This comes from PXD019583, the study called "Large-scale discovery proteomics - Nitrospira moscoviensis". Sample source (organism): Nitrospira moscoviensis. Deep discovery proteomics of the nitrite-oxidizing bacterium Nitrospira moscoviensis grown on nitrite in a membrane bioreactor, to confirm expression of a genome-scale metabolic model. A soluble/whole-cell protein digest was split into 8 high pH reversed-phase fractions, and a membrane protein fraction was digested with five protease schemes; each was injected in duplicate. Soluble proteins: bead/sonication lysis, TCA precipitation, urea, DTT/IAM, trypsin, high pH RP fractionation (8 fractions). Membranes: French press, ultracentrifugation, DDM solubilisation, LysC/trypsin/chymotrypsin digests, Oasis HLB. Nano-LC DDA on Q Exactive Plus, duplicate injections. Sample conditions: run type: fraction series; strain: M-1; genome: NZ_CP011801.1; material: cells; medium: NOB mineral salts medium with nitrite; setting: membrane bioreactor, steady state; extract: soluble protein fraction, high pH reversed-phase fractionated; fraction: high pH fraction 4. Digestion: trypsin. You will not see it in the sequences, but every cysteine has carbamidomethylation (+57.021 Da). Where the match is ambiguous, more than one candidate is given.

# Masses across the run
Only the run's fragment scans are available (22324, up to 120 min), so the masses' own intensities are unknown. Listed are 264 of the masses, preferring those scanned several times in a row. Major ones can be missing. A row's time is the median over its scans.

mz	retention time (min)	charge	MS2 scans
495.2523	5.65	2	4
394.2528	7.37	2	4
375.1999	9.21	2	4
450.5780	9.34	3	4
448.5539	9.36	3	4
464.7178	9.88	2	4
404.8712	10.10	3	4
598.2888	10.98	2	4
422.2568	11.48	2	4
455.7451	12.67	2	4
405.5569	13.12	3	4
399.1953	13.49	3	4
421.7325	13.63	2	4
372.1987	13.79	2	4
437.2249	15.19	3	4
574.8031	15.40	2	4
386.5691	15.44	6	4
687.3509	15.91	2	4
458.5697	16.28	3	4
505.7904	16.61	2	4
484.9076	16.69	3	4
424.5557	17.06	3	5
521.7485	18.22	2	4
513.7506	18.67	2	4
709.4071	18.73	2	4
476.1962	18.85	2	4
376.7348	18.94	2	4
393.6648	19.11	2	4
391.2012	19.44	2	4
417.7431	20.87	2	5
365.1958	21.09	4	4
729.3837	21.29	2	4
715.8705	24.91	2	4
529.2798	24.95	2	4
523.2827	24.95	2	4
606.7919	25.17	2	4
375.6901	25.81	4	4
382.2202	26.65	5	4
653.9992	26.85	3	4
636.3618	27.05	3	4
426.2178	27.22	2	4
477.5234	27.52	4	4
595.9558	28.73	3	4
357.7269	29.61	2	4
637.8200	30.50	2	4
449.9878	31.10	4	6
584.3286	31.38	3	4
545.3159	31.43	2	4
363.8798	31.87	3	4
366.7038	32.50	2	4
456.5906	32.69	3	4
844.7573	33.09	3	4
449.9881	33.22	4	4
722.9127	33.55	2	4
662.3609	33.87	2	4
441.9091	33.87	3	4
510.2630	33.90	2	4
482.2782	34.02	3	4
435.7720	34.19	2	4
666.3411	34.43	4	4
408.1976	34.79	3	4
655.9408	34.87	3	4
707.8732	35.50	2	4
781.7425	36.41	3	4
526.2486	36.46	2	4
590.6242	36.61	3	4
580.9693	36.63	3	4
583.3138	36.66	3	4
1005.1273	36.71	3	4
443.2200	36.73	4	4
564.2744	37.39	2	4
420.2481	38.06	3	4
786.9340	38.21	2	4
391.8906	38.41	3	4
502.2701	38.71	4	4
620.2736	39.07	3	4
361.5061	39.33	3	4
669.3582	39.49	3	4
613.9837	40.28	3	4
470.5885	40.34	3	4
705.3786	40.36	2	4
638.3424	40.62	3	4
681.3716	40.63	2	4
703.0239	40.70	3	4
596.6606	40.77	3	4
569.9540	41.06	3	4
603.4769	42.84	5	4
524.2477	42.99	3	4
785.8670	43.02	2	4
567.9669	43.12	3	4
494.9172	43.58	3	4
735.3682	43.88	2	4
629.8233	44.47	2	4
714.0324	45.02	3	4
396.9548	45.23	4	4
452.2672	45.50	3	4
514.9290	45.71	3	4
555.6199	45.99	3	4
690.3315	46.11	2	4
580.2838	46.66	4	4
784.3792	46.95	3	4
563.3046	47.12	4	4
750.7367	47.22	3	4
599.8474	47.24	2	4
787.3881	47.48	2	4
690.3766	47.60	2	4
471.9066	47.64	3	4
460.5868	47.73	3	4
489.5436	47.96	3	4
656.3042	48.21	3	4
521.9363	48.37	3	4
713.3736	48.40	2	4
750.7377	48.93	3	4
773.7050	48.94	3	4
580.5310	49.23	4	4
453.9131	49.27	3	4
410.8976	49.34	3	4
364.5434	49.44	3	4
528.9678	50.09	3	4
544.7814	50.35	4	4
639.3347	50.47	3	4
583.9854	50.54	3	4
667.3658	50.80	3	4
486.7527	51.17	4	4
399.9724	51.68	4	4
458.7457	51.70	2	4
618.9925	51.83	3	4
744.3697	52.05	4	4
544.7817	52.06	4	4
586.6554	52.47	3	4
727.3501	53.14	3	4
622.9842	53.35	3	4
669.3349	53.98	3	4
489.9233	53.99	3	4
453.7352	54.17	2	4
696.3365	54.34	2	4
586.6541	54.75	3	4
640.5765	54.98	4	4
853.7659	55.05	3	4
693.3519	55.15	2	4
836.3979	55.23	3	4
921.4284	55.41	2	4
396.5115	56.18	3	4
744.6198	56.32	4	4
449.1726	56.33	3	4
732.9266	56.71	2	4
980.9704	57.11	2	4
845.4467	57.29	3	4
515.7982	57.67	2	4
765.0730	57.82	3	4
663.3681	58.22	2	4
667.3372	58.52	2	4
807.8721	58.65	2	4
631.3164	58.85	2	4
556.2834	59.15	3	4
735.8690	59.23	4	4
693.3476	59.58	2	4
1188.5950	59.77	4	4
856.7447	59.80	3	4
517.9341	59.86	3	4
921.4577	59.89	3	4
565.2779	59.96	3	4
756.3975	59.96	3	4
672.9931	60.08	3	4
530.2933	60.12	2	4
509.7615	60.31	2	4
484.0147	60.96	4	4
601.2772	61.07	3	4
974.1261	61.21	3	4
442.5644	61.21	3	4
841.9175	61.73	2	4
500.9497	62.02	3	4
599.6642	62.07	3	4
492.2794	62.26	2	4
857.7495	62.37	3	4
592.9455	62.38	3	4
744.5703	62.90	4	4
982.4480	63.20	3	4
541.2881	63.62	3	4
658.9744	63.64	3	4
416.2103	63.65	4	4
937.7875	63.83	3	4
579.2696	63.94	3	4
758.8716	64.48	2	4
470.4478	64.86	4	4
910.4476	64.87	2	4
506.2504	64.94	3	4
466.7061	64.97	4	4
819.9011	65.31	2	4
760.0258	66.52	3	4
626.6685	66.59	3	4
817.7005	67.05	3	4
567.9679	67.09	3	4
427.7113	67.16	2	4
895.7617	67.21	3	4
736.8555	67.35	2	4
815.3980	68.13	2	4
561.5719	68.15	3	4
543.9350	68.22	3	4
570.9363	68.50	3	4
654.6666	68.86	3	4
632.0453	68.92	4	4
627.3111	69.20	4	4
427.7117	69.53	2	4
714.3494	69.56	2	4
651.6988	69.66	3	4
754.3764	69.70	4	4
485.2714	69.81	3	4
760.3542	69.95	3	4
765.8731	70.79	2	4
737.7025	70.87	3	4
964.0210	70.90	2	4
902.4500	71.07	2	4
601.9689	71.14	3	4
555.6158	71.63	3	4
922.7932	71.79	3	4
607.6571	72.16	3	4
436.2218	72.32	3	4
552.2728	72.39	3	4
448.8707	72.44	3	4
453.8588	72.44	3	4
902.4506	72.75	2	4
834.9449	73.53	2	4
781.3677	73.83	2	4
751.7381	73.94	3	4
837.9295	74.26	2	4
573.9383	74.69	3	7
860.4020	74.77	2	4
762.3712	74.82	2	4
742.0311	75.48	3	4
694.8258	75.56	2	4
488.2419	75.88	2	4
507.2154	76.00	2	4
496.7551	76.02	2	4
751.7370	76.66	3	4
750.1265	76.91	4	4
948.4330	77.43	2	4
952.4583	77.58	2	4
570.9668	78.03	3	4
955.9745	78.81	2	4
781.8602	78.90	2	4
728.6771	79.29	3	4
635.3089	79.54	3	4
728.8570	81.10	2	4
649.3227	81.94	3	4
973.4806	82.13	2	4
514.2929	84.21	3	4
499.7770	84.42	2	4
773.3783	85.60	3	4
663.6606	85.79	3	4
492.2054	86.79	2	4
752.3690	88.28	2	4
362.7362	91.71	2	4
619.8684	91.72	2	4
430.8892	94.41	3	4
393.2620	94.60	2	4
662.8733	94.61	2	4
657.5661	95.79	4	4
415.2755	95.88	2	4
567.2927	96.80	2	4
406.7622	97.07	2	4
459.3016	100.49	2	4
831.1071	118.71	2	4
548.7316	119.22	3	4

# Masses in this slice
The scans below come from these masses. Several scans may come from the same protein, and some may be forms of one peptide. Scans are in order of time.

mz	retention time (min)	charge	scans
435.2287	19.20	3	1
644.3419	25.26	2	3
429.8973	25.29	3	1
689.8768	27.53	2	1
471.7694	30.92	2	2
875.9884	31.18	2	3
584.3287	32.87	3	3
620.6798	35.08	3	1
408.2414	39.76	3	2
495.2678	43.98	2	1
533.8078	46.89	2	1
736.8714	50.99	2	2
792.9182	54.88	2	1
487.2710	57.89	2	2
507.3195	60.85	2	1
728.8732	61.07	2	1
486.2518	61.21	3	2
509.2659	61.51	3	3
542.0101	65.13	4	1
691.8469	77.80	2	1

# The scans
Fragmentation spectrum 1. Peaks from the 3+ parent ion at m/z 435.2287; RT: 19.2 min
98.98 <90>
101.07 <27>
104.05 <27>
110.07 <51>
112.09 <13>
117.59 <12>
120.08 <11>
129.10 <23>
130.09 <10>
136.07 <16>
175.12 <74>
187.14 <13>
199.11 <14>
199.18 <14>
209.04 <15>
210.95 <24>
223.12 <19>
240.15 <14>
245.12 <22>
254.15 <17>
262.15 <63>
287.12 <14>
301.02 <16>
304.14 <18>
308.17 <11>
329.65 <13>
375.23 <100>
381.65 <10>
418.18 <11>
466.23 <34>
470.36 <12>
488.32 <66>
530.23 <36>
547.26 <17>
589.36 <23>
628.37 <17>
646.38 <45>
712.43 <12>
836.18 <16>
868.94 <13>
Annotated peaks:
y3: 375.23
y1: 175.12
y4: 488.32
y2: 262.15
y6: 646.38
b4: 530.23
b4-CH4SO: 466.23
Q immonium: 101.07
M immonium: 104.05
y5: 589.36
y2-NH3: 245.12
b2: 304.14
y6-H2O: 628.37
b2-CH4SO: 240.15
b2-NH3: 287.12
b5^2+: 329.65
R-NH3 immonium: 112.09
Candidate peptides:
#1 M[+15.9949]RPEQGTLISR [99%]
Protein: Sulfopyruvate decarboxylase, beta subunit (comE, A0A0K2G7V5)

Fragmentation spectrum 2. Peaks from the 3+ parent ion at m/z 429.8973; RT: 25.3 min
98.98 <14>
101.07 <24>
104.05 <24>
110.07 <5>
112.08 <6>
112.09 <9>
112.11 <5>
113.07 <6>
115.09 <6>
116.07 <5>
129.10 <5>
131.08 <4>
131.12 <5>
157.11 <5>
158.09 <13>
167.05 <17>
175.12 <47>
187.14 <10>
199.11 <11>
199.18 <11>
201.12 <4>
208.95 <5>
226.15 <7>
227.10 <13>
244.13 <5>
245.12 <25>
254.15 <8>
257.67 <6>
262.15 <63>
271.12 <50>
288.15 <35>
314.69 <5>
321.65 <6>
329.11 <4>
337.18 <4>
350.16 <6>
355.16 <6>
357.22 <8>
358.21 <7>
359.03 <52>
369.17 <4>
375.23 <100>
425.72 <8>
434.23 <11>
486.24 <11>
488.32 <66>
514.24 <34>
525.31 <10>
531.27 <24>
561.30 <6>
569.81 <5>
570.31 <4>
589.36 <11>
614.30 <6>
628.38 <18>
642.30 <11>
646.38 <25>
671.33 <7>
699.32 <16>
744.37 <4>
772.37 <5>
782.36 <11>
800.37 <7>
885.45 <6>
Compared with scan 1, the neutral mass is about 15.99 Da lighter. Recurring here: scan 1's y1, y2, y3, y4, y5 and y6. Moved by the same mass, divided by the ion's charge: scan 1's b2 to 288.15, b4 to 514.24, b5^2+ to 321.65.
Annotated peaks:
y3: 375.23
y4: 488.32
y2: 262.15
b2-NH3: 271.12
y1: 175.12
b2: 288.15
b4: 514.24
y6: 646.38
y2-NH3: 245.12
Q immonium: 101.07
M immonium: 104.05
y6-H2O: 628.38
b6: 699.32
y1-NH3: 158.09
int(PE): 227.10
b5: 642.30
a4: 486.24
y5: 589.36
int(PE-CO): 199.11
b7-H2O: 782.36
R-NH3 immonium: 112.09
y3-H2O: 357.22
a6: 671.33
b7: 800.37
y3-NH3: 358.21
int(PEQ): 355.16
b6^2+: 350.16
b5^2+: 321.65
a7: 772.37
y10-H2O^2+: 569.81
y6-H2O^2+: 314.69
y1-H2O: 157.11
y10-NH3^2+: 570.31
int(IS): 201.12
Candidate peptides:
#1 MRPEQGTLISR [99%]
Protein: Sulfopyruvate decarboxylase, beta subunit (comE, A0A0K2G7V5)

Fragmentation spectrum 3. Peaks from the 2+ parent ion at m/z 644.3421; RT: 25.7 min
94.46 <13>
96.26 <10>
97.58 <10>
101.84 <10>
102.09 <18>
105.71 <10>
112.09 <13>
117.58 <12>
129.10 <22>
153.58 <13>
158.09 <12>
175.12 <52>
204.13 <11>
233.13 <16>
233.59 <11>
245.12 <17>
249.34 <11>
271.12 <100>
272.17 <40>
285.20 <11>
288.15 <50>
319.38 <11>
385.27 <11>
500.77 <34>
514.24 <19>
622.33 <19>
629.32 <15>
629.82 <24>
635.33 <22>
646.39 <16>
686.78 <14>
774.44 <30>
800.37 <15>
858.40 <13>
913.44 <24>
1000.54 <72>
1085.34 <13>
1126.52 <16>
Same neutral mass as scan 2, at another charge and at about the same time. Shared peaks include scan 2's b2, b4, b7, y1 and y6.
Annotated peaks:
b2-NH3: 271.12
y9: 1000.54
y1: 175.12
b2: 288.15
y9^2+: 500.77
y7: 774.44
parent-H2O^2+: 635.33
b4: 514.24
y2-NH3: 245.12
y6: 646.39
b7: 800.37
R-NH3 immonium: 112.09
y1-NH3: 158.09
Candidate peptides:
#1 MRPEQGTLISR [99%]
Protein: Sulfopyruvate decarboxylase, beta subunit (comE, A0A0K2G7V5)

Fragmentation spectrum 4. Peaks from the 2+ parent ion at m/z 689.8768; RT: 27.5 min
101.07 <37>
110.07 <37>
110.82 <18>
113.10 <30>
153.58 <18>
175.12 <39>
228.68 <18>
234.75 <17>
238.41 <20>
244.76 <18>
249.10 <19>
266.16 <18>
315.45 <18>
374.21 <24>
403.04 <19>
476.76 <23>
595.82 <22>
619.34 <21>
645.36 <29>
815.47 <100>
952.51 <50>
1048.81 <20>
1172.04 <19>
Annotated peaks:
y8: 815.47
y1: 175.12
Q immonium: 101.07
H immonium: 110.07
y6: 645.36
y9^2+: 476.76
y11-H2O^2+: 595.82
Candidate peptides:
#1 LGQQHGLSAQALR [90%]
Protein: Phytanoyl-CoA dioxygenase (NITMOv2_1349, A0A0K2GB10)

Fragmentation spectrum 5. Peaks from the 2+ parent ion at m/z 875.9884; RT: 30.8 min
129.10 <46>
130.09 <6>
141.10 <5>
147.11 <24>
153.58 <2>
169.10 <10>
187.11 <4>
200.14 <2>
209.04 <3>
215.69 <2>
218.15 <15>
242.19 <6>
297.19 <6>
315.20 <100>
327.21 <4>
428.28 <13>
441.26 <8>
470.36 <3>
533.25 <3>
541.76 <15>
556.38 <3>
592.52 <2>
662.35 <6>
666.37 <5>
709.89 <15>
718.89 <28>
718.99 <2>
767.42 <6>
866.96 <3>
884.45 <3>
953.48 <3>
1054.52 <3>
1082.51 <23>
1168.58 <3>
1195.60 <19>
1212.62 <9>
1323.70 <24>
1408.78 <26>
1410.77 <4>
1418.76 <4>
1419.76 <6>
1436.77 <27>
Annotated peaks:
y3: 315.20
y1-H2O: 129.10
b13^2+: 718.89
b13: 1436.77
a13: 1408.78
b12: 1323.70
y1: 147.11
b10: 1082.51
b11: 1195.60
y2: 218.15
b13-H2O^2+: 709.89
b10^2+: 541.76
y4: 428.28
int(PA): 169.10
b4: 441.26
b7: 767.42
b13-NH3: 1419.76
y1-NH3: 130.09
b12^2+: 662.35
int(IK): 242.19
y3-H2O: 297.19
b6: 666.37
int(PA-CO): 141.10
b3: 327.21
b13-H2O: 1418.76
a10: 1054.52
b9: 953.48
b10-NH3^2+: 533.25
y5: 556.38
y2-H2O: 200.14
Candidate peptides:
#1 IGRNPQTGEEIKIPAK [99%]
Protein: Viral histone-like protein (hupB, A0A0K2GIF8)

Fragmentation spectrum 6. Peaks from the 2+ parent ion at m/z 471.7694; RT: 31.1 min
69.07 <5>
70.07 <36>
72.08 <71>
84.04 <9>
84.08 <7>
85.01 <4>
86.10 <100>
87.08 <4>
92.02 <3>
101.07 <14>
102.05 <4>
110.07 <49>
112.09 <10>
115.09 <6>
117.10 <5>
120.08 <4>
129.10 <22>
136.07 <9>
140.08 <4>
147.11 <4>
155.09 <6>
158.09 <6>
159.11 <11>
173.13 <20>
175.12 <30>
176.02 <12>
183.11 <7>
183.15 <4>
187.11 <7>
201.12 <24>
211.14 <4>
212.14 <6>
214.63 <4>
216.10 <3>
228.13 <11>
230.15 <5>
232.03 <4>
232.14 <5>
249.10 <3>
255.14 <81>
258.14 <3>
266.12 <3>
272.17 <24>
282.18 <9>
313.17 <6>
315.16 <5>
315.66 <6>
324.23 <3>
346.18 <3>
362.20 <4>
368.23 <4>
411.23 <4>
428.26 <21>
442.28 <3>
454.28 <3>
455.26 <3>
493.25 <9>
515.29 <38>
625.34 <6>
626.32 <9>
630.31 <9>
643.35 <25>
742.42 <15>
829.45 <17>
Annotated peaks:
L/I immonium: 86.10
V immonium: 72.08
y5: 515.29
P immonium: 70.07
y1: 175.12
y6: 643.35
b2: 201.12
y4: 428.26
a2: 173.13
y8: 829.45
y7: 742.42
Q immonium: 101.07
int(VQ): 228.13
int(SV-CO): 159.11
R-NH3 immonium: 112.09
Q-NH3 immonium: 84.04
y6-NH3: 626.32
b3-H2O: 282.18
b2-H2O: 183.11
int(SV): 187.11
y6-H2O^2+: 313.17
y1-NH3: 158.09
y6-H2O: 625.34
y2: 232.14
int(SVQ): 315.16
y4^2+: 214.63
y4-NH3: 411.23
int(QS): 216.10
Candidate peptides:
#1 ISVQSPVGR [99%]
Protein: Transcription elongation factor GreA (greA, A0A0K2GFI0)

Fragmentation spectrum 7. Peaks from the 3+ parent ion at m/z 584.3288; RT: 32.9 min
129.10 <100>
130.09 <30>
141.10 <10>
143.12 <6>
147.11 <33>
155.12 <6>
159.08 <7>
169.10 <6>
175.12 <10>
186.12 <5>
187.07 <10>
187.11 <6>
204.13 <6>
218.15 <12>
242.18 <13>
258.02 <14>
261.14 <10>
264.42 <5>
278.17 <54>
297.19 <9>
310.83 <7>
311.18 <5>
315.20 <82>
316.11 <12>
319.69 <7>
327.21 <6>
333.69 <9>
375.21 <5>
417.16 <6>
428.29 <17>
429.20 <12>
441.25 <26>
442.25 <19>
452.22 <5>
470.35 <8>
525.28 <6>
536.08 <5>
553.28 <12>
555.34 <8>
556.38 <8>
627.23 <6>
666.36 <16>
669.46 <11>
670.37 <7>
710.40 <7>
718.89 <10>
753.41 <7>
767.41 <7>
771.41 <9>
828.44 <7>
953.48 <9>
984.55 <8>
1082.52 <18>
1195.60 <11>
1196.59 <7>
Same neutral mass as scan 5, at another charge, but 2 min later. The peaks in common include scan 5's b10, b11, b13^2+, y1, y2, y3, y4 and y5.
Annotated peaks:
y1-H2O: 129.10
y3: 315.20
y1: 147.11
y1-NH3: 130.09
b4: 441.25
b10: 1082.52
y4: 428.29
b6: 666.36
int(IK): 242.18
int(GEEI): 429.20
int(GEE): 316.11
y2: 218.15
y6: 669.46
b11: 1195.60
int(GE): 187.07
b13^2+: 718.89
b5-NH3^2+: 261.14
int(PA-CO): 141.10
b9: 953.48
b6^2+: 333.69
y3-H2O: 297.19
y5: 556.38
int(TG): 159.08
b7: 767.41
int(PA): 169.10
a2: 143.12
int(TGEE): 417.16
b3: 327.21
b7-H2O^2+: 375.21
Candidate peptides:
#1 IGRNPQTGEEIKIPAK [99%]
Protein: Viral histone-like protein (hupB, A0A0K2GIF8)

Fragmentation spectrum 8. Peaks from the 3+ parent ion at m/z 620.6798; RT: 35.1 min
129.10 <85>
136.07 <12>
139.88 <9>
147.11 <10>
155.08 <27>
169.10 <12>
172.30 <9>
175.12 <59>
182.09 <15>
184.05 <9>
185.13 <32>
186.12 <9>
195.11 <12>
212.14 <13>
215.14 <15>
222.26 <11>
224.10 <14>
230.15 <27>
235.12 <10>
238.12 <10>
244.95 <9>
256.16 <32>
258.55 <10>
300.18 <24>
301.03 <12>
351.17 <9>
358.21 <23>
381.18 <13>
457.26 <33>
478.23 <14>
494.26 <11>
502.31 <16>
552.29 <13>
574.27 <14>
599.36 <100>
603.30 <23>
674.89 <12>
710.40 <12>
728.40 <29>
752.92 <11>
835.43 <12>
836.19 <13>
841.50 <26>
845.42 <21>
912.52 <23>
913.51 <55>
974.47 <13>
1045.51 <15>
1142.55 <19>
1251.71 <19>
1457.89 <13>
Annotated peaks:
y6: 599.36
y1: 175.12
y7: 728.40
b2: 230.15
y8: 841.50
y6^2+: 300.18
y9: 912.52
b3: 358.21
y12: 1251.71
y5: 502.31
int(PGPPE): 478.23
b2-H2O: 212.14
int(GPPE): 381.18
y7-H2O: 710.40
b8: 835.43
Candidate peptides:
#1 TKQPGPPELAIEPAAGKR [99%]
Protein: Pyruvate carboxylase subunit B (pycB, A0A0K2G978)
Likely co-fragmented peptide: QAAKPHSPAELEQWNR, 3+, precursor 621.31. Ions: y4 603.30, y6 845.42, y7 974.47, y8 1045.51, y9 1142.55

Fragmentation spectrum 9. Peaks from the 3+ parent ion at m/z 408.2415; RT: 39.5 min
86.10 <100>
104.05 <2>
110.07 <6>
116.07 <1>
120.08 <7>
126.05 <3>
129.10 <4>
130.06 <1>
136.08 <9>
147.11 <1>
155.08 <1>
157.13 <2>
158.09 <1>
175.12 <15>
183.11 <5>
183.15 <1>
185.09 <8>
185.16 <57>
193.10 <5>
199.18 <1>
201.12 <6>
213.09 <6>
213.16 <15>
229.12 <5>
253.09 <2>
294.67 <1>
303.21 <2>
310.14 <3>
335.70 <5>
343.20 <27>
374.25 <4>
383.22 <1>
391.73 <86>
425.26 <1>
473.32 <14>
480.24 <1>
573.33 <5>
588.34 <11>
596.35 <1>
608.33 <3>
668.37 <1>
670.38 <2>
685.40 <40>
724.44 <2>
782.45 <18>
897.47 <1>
Annotated peaks:
L/I immonium: 86.10
y7^2+: 391.73
a2: 185.16
y6: 685.40
y6^2+: 343.20
y7: 782.45
y1: 175.12
b2: 213.16
y4: 473.32
y5: 588.34
int(DP-CO): 185.09
int(LD-CO): 201.12
int(DP): 213.09
int(LD): 229.12
y3: 374.25
int(PPDVAK): 608.33
int(DPP): 310.14
y2: 303.21
y8: 897.47
y5^2+: 294.67
y6-NH3: 668.37
y1-NH3: 158.09
int(PPDVA): 480.24
Candidate peptides:
#1 IVLDPPDVAKR [99%]
Protein: Sulfopyruvate decarboxylase, beta subunit (comE, A0A0K2G7V5)

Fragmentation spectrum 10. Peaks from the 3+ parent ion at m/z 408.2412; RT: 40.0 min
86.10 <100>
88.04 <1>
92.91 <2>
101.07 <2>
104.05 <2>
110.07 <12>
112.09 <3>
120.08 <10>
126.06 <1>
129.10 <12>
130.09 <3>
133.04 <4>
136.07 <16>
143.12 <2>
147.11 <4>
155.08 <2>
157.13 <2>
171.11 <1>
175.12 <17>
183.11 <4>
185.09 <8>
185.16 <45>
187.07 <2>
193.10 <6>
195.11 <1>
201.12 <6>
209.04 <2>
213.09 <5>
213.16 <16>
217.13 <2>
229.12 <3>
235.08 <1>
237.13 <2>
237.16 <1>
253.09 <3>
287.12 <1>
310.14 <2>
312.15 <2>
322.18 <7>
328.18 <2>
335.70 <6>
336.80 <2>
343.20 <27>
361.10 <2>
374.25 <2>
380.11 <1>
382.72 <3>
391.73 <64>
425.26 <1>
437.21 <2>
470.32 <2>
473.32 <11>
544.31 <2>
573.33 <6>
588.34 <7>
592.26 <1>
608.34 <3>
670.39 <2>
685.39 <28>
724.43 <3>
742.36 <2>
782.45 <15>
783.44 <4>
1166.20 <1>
The same precursor as scan 9 and at about the same time. Recurring here: that scan's y1, y3, y4, y5, y6, y6^2+, y7 and y7^2+.
Annotated peaks:
L/I immonium: 86.10
y7^2+: 391.73
a2: 185.16
y6: 685.39
y6^2+: 343.20
y1: 175.12
b2: 213.16
y7: 782.45
y4: 473.32
int(DP-CO): 185.09
y5: 588.34
int(LD-CO): 201.12
int(DP): 213.09
int(LD): 229.12
R-NH3 immonium: 112.09
y7-H2O^2+: 382.72
int(DPP): 310.14
y3: 374.25
int(PDV): 312.15
int(VA-CO): 143.12
int(VA): 171.11
y4^2+: 237.16
D immonium: 88.04
int(PP): 195.11
Candidate peptides:
#1 IVLDPPDVAKR [99%]
Protein: Sulfopyruvate decarboxylase, beta subunit (comE, A0A0K2G7V5)

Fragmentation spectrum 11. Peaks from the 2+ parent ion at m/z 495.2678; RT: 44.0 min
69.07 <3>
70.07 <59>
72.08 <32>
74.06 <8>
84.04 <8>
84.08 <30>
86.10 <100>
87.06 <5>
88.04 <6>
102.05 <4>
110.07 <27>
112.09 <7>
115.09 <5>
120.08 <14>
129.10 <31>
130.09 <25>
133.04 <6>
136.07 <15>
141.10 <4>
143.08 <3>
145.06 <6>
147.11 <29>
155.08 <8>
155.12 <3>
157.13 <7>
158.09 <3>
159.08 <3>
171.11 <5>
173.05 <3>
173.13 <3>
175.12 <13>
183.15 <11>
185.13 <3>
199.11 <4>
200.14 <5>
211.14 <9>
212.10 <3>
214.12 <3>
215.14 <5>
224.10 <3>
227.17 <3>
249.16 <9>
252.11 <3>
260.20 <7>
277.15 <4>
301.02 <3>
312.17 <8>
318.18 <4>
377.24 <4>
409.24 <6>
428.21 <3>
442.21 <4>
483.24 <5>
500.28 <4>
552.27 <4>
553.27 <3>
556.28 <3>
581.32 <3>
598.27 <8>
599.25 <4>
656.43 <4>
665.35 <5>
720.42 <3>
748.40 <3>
Annotated peaks:
L/I immonium: 86.10
P immonium: 70.07
y1-H2O: 129.10
K-NH3 immonium: 84.08
y1: 147.11
y1-NH3: 130.09
y2: 260.20
a1: 88.04
y7^2+: 409.24
a2: 145.06
y7-CH4SO^2+: 377.24
y6-CH4SO: 656.43
b2: 173.05
y6: 720.42
Candidate peptides:
#1 DGPSM[+15.9949]LLIK [95%]
Protein: Sulfopyruvate decarboxylase, beta subunit (comE, A0A0K2G7V5)

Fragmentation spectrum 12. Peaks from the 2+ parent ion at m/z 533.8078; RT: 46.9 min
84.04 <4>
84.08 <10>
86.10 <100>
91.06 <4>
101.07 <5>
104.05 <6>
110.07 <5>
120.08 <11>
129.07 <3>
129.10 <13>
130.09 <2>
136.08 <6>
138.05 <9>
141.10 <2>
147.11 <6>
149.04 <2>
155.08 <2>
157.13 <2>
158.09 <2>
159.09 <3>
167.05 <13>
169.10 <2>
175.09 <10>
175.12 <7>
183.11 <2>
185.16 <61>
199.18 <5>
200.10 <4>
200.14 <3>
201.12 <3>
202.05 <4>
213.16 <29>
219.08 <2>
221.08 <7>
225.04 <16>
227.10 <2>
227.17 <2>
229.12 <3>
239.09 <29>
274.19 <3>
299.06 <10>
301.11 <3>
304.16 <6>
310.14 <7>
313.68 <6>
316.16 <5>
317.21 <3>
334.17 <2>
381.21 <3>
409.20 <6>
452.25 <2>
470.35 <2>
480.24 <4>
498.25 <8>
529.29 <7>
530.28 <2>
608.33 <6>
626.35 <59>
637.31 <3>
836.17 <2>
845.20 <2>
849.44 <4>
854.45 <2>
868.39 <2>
Relative to scan 10, this peptide measures about 156.10 Da lighter. The peaks in common include scan 10's b2. Shifted by that mass, divided by the ion's charge: scan 10's y4 to 317.21 (y3 here), y6 to 529.29 (y5 here), y7 to 626.35 (y6 here), y7^2+ to 313.68 (y6^2+ here).
Annotated peaks:
L/I immonium: 86.10
a2: 185.16
y6: 626.35
b2: 213.16
y1-H2O: 129.10
K-NH3 immonium: 84.08
int(DPP): 310.14
y5: 529.29
y6^2+: 313.68
y1: 147.11
int(PPDV): 409.20
y6-H2O: 608.33
int(PPDVA): 480.24
y2-NH3: 201.12
y3: 317.21
int(LD): 229.12
y2-H2O: 200.14
y8: 854.45
y1-NH3: 130.09
Candidate peptides:
#1 IVLDPPDVAK [99%]
Protein: Sulfopyruvate decarboxylase, beta subunit (comE, A0A0K2G7V5)

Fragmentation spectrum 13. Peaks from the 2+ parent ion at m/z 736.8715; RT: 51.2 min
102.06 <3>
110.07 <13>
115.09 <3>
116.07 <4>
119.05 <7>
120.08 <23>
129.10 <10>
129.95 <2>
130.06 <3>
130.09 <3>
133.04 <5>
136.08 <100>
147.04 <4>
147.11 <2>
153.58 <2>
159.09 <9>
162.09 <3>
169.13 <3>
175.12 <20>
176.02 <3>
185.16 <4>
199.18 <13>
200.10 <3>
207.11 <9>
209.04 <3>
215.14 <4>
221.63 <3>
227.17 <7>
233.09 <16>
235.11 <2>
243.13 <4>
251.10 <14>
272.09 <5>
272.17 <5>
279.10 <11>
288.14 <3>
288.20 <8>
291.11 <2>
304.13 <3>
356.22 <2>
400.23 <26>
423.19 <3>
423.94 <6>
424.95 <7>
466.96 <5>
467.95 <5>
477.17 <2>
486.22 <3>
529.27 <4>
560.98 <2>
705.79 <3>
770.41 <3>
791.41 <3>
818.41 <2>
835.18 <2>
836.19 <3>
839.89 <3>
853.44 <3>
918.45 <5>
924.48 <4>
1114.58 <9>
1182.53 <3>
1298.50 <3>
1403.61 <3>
Annotated peaks:
y4: 400.23
y1: 175.12
a2: 199.18
b2: 227.17
y5: 529.27
y7: 770.41
E immonium: 102.06
b3: 356.22
Candidate peptides:
#1 ILEEAM[+15.9949]QLEPGAR [99%]
Protein: Addiction module antitoxin RelB (NITMOv2_1884, A0A0K2GBQ8)

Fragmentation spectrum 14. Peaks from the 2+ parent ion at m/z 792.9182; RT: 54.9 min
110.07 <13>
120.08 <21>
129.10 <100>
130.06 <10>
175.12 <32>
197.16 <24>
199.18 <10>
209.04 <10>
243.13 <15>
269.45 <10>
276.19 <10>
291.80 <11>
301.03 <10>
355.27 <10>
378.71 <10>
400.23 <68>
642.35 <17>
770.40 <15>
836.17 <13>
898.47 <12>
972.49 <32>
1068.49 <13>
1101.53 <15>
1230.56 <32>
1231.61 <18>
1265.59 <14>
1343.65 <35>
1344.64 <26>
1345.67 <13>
Compared with scan 13, this peptide measures about 112.09 Da heavier. The peaks in common include scan 13's y1, y4 and y7.
Annotated peaks:
y4: 400.23
y12: 1343.65
y9: 972.49
y1: 175.12
y11: 1230.56
y6: 642.35
y10: 1101.53
y7: 770.40
b3: 355.27
Candidate peptides:
#1 KILEEAMQLEPGAR [99%]
Protein: Addiction module antitoxin RelB (NITMOv2_1884, A0A0K2GBQ8)

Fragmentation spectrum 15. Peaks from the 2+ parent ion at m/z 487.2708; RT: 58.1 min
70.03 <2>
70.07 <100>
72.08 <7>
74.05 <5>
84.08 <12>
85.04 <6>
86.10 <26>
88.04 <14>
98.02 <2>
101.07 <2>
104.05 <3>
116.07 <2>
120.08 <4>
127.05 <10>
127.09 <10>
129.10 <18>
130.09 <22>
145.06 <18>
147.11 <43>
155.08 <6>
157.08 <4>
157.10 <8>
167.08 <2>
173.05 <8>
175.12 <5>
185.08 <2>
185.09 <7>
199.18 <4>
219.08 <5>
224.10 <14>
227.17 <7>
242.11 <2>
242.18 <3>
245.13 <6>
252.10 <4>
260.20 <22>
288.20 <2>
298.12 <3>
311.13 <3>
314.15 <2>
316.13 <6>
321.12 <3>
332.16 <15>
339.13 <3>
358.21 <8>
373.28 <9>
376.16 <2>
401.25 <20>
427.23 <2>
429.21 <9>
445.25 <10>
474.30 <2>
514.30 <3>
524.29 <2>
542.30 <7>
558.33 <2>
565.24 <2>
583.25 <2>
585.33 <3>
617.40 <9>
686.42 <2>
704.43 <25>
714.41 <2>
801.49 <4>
Against scan 11, this peptide measures about 15.99 Da lighter. The peaks in common include scan 11's b2, y1 and y2. Moved by the same mass, divided by the ion's charge: scan 11's y6 to 704.43, y7^2+ to 401.25.
Annotated peaks:
P immonium: 70.07
y1: 147.11
L/I immonium: 86.10
y6: 704.43
y2: 260.20
y1-NH3: 130.09
y7^2+: 401.25
a2: 145.06
y1-H2O: 129.10
int(SML): 332.16
a1: 88.04
K-NH3 immonium: 84.08
int(GP-CO): 127.09
int(SMLL): 445.25
y5: 617.40
int(PSML): 429.21
y3: 373.28
b2: 173.05
int(MLL): 358.21
int(PS-CO): 157.10
int(PSMLL): 542.30
int(PS): 185.09
int(LL): 227.17
int(GP): 155.08
int(ML): 245.13
int(PSM): 316.13
int(SM): 219.08
int(LL-CO): 199.18
b3-H2O: 252.10
y7: 801.49
b4-H2O: 339.13
M immonium: 104.05
int(PSM-H2O): 298.12
y2-H2O: 242.18
int(PS-H2O): 167.08
int(SML-H2O): 314.15
a3: 242.11
b6-H2O: 583.25
y6-H2O: 686.42
Candidate peptides:
#1 DGPSMLLIK [99%]
Protein: Sulfopyruvate decarboxylase, beta subunit (comE, A0A0K2G7V5)

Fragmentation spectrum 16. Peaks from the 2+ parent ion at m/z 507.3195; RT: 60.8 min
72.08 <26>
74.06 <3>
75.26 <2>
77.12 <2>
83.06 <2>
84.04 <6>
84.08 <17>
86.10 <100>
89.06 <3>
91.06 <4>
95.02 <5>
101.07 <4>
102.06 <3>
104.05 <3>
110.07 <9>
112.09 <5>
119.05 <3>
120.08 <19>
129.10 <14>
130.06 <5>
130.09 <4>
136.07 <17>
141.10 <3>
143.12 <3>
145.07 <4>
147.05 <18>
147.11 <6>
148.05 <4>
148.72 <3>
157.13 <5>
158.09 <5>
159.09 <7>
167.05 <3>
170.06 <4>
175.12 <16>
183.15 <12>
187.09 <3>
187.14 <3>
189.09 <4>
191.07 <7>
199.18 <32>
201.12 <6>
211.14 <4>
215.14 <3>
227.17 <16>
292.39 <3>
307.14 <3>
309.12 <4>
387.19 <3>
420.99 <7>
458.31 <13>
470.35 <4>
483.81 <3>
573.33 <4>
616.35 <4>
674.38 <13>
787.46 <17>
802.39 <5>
Annotated peaks:
L/I immonium: 86.10
a2: 199.18
V immonium: 72.08
y7: 787.46
b2: 227.17
y1: 175.12
y4: 458.31
y6: 674.38
R-NH3 immonium: 112.09
y1-NH3: 158.09
y5: 573.33
int(IT-CO): 187.14
int(TDVA): 387.19
int(IT): 215.14
T immonium: 74.06
Candidate peptides:
#1 ILITDVALR [99%]
Protein: Pyruvate carboxylase subunit B (pycB, A0A0K2G978)

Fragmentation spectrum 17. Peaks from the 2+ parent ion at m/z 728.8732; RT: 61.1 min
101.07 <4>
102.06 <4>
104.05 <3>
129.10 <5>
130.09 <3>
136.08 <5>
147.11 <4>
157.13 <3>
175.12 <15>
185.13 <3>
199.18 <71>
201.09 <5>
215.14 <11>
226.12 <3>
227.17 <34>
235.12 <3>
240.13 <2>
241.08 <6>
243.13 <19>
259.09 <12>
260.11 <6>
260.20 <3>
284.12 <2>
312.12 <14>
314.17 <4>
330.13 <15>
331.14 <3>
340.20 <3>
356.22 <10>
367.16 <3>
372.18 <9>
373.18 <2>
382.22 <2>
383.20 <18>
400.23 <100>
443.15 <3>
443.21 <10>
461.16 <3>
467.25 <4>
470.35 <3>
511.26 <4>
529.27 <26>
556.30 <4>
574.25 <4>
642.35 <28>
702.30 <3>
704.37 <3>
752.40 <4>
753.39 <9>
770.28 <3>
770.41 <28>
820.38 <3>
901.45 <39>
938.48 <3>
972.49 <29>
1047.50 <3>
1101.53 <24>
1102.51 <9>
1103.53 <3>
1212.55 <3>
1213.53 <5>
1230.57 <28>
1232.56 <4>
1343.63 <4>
Compared with scan 13, this peptide measures about 16.00 Da lighter. Shared peaks include that scan's b2, b3, y1, y4, y5 and y7.
Annotated peaks:
y4: 400.23
a2: 199.18
y8: 901.45
b2: 227.17
y9: 972.49
y7: 770.41
y11: 1230.57
y6: 642.35
y5: 529.27
y10: 1101.53
int(LE): 243.13
y4-NH3: 383.20
y1: 175.12
int(EEA): 330.13
int(EEA-H2O): 312.12
int(EE): 259.09
int(LE-CO): 215.14
b3: 356.22
int(LEEA): 443.21
int(LEE): 372.18
y7-NH3: 753.39
int(EE-H2O): 241.08
int(MQ): 260.11
int(EA): 201.09
y7-H2O: 752.40
Q immonium: 101.07
b4-H2O: 467.25
b5: 556.30
E immonium: 102.06
y11-H2O: 1212.55
M immonium: 104.05
int(AMQ): 331.14
int(PGA): 226.12
int(EEAM): 461.16
int(EPG): 284.12
Candidate peptides:
#1 ILEEAMQLEPGAR [99%]
Protein: Addiction module antitoxin RelB (NITMOv2_1884, A0A0K2GBQ8)

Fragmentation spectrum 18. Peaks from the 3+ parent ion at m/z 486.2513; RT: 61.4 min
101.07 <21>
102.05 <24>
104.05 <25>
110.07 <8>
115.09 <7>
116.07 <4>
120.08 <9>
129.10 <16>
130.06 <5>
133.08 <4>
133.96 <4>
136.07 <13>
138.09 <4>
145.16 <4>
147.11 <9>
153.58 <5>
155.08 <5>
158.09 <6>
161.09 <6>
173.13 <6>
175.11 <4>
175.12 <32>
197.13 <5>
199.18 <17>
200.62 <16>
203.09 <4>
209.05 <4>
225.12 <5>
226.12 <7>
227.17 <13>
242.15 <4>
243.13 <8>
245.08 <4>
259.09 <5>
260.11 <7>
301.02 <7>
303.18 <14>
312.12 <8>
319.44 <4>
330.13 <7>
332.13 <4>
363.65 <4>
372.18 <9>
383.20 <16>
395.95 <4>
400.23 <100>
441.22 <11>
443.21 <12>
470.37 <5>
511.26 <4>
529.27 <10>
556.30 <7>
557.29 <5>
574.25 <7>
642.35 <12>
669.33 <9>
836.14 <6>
Same neutral mass as scan 17, in a different charge state and at about the same time. Shared peaks include that scan's b2, y1, y4, y5 and y6.
Annotated peaks:
y4: 400.23
y1: 175.12
M immonium: 104.05
E immonium: 102.05
Q immonium: 101.07
a2: 199.18
y4^2+: 200.62
y4-NH3: 383.20
y3: 303.18
b2: 227.17
int(LEEA): 443.21
y6: 642.35
y5: 529.27
int(LEE): 372.18
b6-H2O: 669.33
int(EEA-H2O): 312.12
int(LE): 243.13
int(EEA): 330.13
int(PGA): 226.12
int(MQ): 260.11
y1-NH3: 158.09
int(PG): 155.08
int(LE-H2O): 225.12
int(EE): 259.09
int(EAM): 332.13
int(QL): 242.15
y5-H2O: 511.26
int(AM): 203.09
Candidate peptides:
#1 ILEEAMQLEPGAR [99%]
Protein: Addiction module antitoxin RelB (NITMOv2_1884, A0A0K2GBQ8)

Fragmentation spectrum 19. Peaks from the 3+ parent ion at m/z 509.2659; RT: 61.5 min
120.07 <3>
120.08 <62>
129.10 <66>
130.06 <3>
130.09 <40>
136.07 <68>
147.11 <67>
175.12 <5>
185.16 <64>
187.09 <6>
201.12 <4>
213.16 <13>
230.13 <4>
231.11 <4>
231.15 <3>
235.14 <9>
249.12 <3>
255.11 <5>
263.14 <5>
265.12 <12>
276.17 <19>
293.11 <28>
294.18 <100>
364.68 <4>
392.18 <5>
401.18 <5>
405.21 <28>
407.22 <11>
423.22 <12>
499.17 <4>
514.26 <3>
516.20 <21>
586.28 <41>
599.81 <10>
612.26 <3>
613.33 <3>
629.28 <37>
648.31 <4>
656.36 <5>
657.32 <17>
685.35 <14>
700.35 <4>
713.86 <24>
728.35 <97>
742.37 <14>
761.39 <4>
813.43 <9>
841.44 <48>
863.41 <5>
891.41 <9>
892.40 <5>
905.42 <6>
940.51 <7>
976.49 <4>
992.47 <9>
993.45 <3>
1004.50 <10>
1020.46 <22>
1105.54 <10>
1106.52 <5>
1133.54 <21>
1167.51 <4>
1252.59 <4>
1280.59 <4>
Annotated peaks:
y2: 294.18
b6: 728.35
Y immonium: 136.07
y1: 147.11
y1-H2O: 129.10
a2: 185.16
F immonium: 120.08
b7: 841.44
y4: 586.28
y1-NH3: 130.09
int(YE): 293.11
y3-H2O: 405.21
y11^2+: 713.86
int(DRED): 516.20
y2-H2O: 276.17
y10^2+: 657.32
y5: 685.35
b2: 213.16
y3: 423.22
int(YE-CO): 265.12
y9^2+: 599.81
int(VY-CO): 235.14
b8: 940.51
int(DRE): 401.18
int(VY): 263.14
int(VYE): 392.18
y10-H2O^2+: 648.31
b6^2+: 364.68
int(LDRE): 514.26
b5: 613.33
Candidate peptides:
#1 VLDREDLVYEFK [99%]
Protein: Sulfopyruvate decarboxylase, beta subunit (comE, A0A0K2G7V5)

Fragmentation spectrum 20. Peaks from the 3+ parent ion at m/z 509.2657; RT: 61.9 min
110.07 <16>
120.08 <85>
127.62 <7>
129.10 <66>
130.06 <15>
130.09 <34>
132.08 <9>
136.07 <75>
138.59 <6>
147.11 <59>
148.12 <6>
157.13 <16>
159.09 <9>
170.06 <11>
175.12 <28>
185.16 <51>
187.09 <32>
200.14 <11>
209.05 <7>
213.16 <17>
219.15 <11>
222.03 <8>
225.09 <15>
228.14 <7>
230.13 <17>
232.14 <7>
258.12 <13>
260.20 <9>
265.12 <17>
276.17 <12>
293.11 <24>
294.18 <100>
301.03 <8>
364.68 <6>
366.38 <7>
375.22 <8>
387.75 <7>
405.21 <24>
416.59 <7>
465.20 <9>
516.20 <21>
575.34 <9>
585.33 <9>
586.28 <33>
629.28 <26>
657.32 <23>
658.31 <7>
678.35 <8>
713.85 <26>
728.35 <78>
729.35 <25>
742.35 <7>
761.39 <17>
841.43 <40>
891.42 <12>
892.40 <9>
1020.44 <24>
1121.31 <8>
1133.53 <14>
The same precursor as scan 19 and at about the same time. Shared peaks include that scan's b6, b6^2+, b7, y1, y2, y4, y10^2+ and y11^2+.
Annotated peaks:
y2: 294.18
F immonium: 120.08
b6: 728.35
Y immonium: 136.07
y1-H2O: 129.10
y1: 147.11
a2: 185.16
b7: 841.43
y1-NH3: 130.09
y4: 586.28
y11^2+: 713.85
int(YE): 293.11
y3-H2O: 405.21
y10^2+: 657.32
int(DRED): 516.20
int(YE-CO): 265.12
b2: 213.16
y2-H2O: 276.17
b6^2+: 364.68
y1 13C: 148.12
Candidate peptides:
#1 VLDREDLVYEFK [99%]
Protein: Sulfopyruvate decarboxylase, beta subunit (comE, A0A0K2G7V5)

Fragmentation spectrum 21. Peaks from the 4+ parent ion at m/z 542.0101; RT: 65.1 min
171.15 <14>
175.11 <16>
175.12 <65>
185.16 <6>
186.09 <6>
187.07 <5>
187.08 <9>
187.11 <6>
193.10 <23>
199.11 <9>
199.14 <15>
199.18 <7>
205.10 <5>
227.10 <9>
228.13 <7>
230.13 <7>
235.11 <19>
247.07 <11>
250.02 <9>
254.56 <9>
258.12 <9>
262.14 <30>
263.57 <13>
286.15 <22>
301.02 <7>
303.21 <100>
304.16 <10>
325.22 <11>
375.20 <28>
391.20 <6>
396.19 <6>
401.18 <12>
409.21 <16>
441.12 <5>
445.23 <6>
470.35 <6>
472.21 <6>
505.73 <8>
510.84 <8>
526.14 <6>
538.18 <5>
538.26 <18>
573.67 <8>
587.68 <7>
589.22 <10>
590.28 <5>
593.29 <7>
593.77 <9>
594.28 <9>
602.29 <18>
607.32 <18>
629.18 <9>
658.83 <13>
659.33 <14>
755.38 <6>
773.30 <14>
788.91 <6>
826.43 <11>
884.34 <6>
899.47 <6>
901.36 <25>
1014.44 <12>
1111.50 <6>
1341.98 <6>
Annotated peaks:
y2: 303.21
y1: 175.12
y9^2+: 538.26
y10^2+: 602.29
y11^2+ 13C: 659.33
y11^2+: 658.83
b2: 247.07
b5: 589.22
y10-NH3^2+: 593.77
y10-H2O^2+: 593.29
int(EGRE): 472.21
y7^2+: 445.23
y13^2+: 788.91
Candidate peptides:
#1 MDVQDFLIQGEGREEDKR [90%]
Protein: Tetratricopeptide repeat protein (NITMOv2_0946, A0A0K2G8W4)

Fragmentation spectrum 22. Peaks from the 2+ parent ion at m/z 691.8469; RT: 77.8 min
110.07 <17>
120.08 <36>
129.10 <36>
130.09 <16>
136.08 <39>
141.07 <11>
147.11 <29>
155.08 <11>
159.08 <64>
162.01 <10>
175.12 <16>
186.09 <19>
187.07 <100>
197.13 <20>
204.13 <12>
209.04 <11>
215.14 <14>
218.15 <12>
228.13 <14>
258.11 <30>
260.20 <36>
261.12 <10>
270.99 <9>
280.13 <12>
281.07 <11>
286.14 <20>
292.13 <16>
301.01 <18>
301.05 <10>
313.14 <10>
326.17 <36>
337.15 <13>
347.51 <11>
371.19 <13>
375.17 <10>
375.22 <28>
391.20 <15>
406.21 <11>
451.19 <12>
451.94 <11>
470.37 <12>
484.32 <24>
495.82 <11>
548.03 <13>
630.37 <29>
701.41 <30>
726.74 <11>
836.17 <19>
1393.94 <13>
Annotated peaks:
b2: 187.07
a2: 159.08
Y immonium: 136.08
y1-H2O: 129.10
y2: 260.20
F immonium: 120.08
y7: 701.41
b3: 258.11
y1: 147.11
y6: 630.37
y3: 375.22
int(AN): 186.09
int(YAG): 292.13
y1-NH3: 130.09
int(YAGV): 391.20
int(AGV): 228.13
int(GVVD): 371.19
Candidate peptides:
#1 DAANFYAGVVDLK [99%]
Protein: 3-keto-disaccharide hydrolase domain-containing protein (NITMOv2_3573, A0A0K2GG87)

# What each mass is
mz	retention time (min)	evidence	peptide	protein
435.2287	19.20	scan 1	M[+15.9949]RPEQGTLISR	comE
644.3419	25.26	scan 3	MRPEQGTLISR	comE
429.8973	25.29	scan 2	MRPEQGTLISR	comE
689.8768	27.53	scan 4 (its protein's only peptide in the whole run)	LGQQHGLSAQALR	Phytanoyl-CoA dioxygenase (A0A0K2GB10) (rests on one peptide)
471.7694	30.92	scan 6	ISVQSPVGR	greA
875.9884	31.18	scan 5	IGRNPQTGEEIKIPAK	hupB
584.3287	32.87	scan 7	IGRNPQTGEEIKIPAK	hupB
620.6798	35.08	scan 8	TKQPGPPELAIEPAAGKR	pycB
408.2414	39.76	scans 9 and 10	IVLDPPDVAKR	comE
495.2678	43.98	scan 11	DGPSM[+15.9949]LLIK	comE
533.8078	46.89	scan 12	IVLDPPDVAK	comE
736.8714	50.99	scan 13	ILEEAM[+15.9949]QLEPGAR	Addiction module antitoxin RelB (A0A0K2GBQ8)
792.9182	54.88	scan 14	KILEEAMQLEPGAR	Addiction module antitoxin RelB (A0A0K2GBQ8)
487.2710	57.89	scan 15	DGPSMLLIK	comE
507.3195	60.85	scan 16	ILITDVALR	pycB
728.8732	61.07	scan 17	ILEEAMQLEPGAR	Addiction module antitoxin RelB (A0A0K2GBQ8)
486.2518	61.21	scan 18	ILEEAMQLEPGAR	Addiction module antitoxin RelB (A0A0K2GBQ8)
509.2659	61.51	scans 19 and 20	VLDREDLVYEFK	comE
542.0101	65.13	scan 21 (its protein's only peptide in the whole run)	MDVQDFLIQGEGREEDKR	Tetratricopeptide repeat protein (A0A0K2G8W4) (rests on one peptide)
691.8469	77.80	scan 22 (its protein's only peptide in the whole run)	DAANFYAGVVDLK	3-keto-disaccharide hydrolase domain-containing protein (A0A0K2GG87) (rests on one peptide)

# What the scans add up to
- Scans 1, 2, 3, 9, 10, 11, 12, 15, 19 and 20: 5 peptides of Sulfopyruvate decarboxylase, beta subunit (comE, A0A0K2G7V5). These scans cover residues 1-11, 140-151, 157-165 and 176-186 of its 192 residues.
- Scans 8 and 16: 2 peptides of Pyruvate carboxylase subunit B (pycB, A0A0K2G978). These scans cover residues 27-53 of its 651 residues.
- Scans 13, 14, 17 and 18: 2 peptides of Addiction module antitoxin RelB (NITMOv2_1884, A0A0K2GBQ8). These scans cover residues 7-20 of its 76 residues.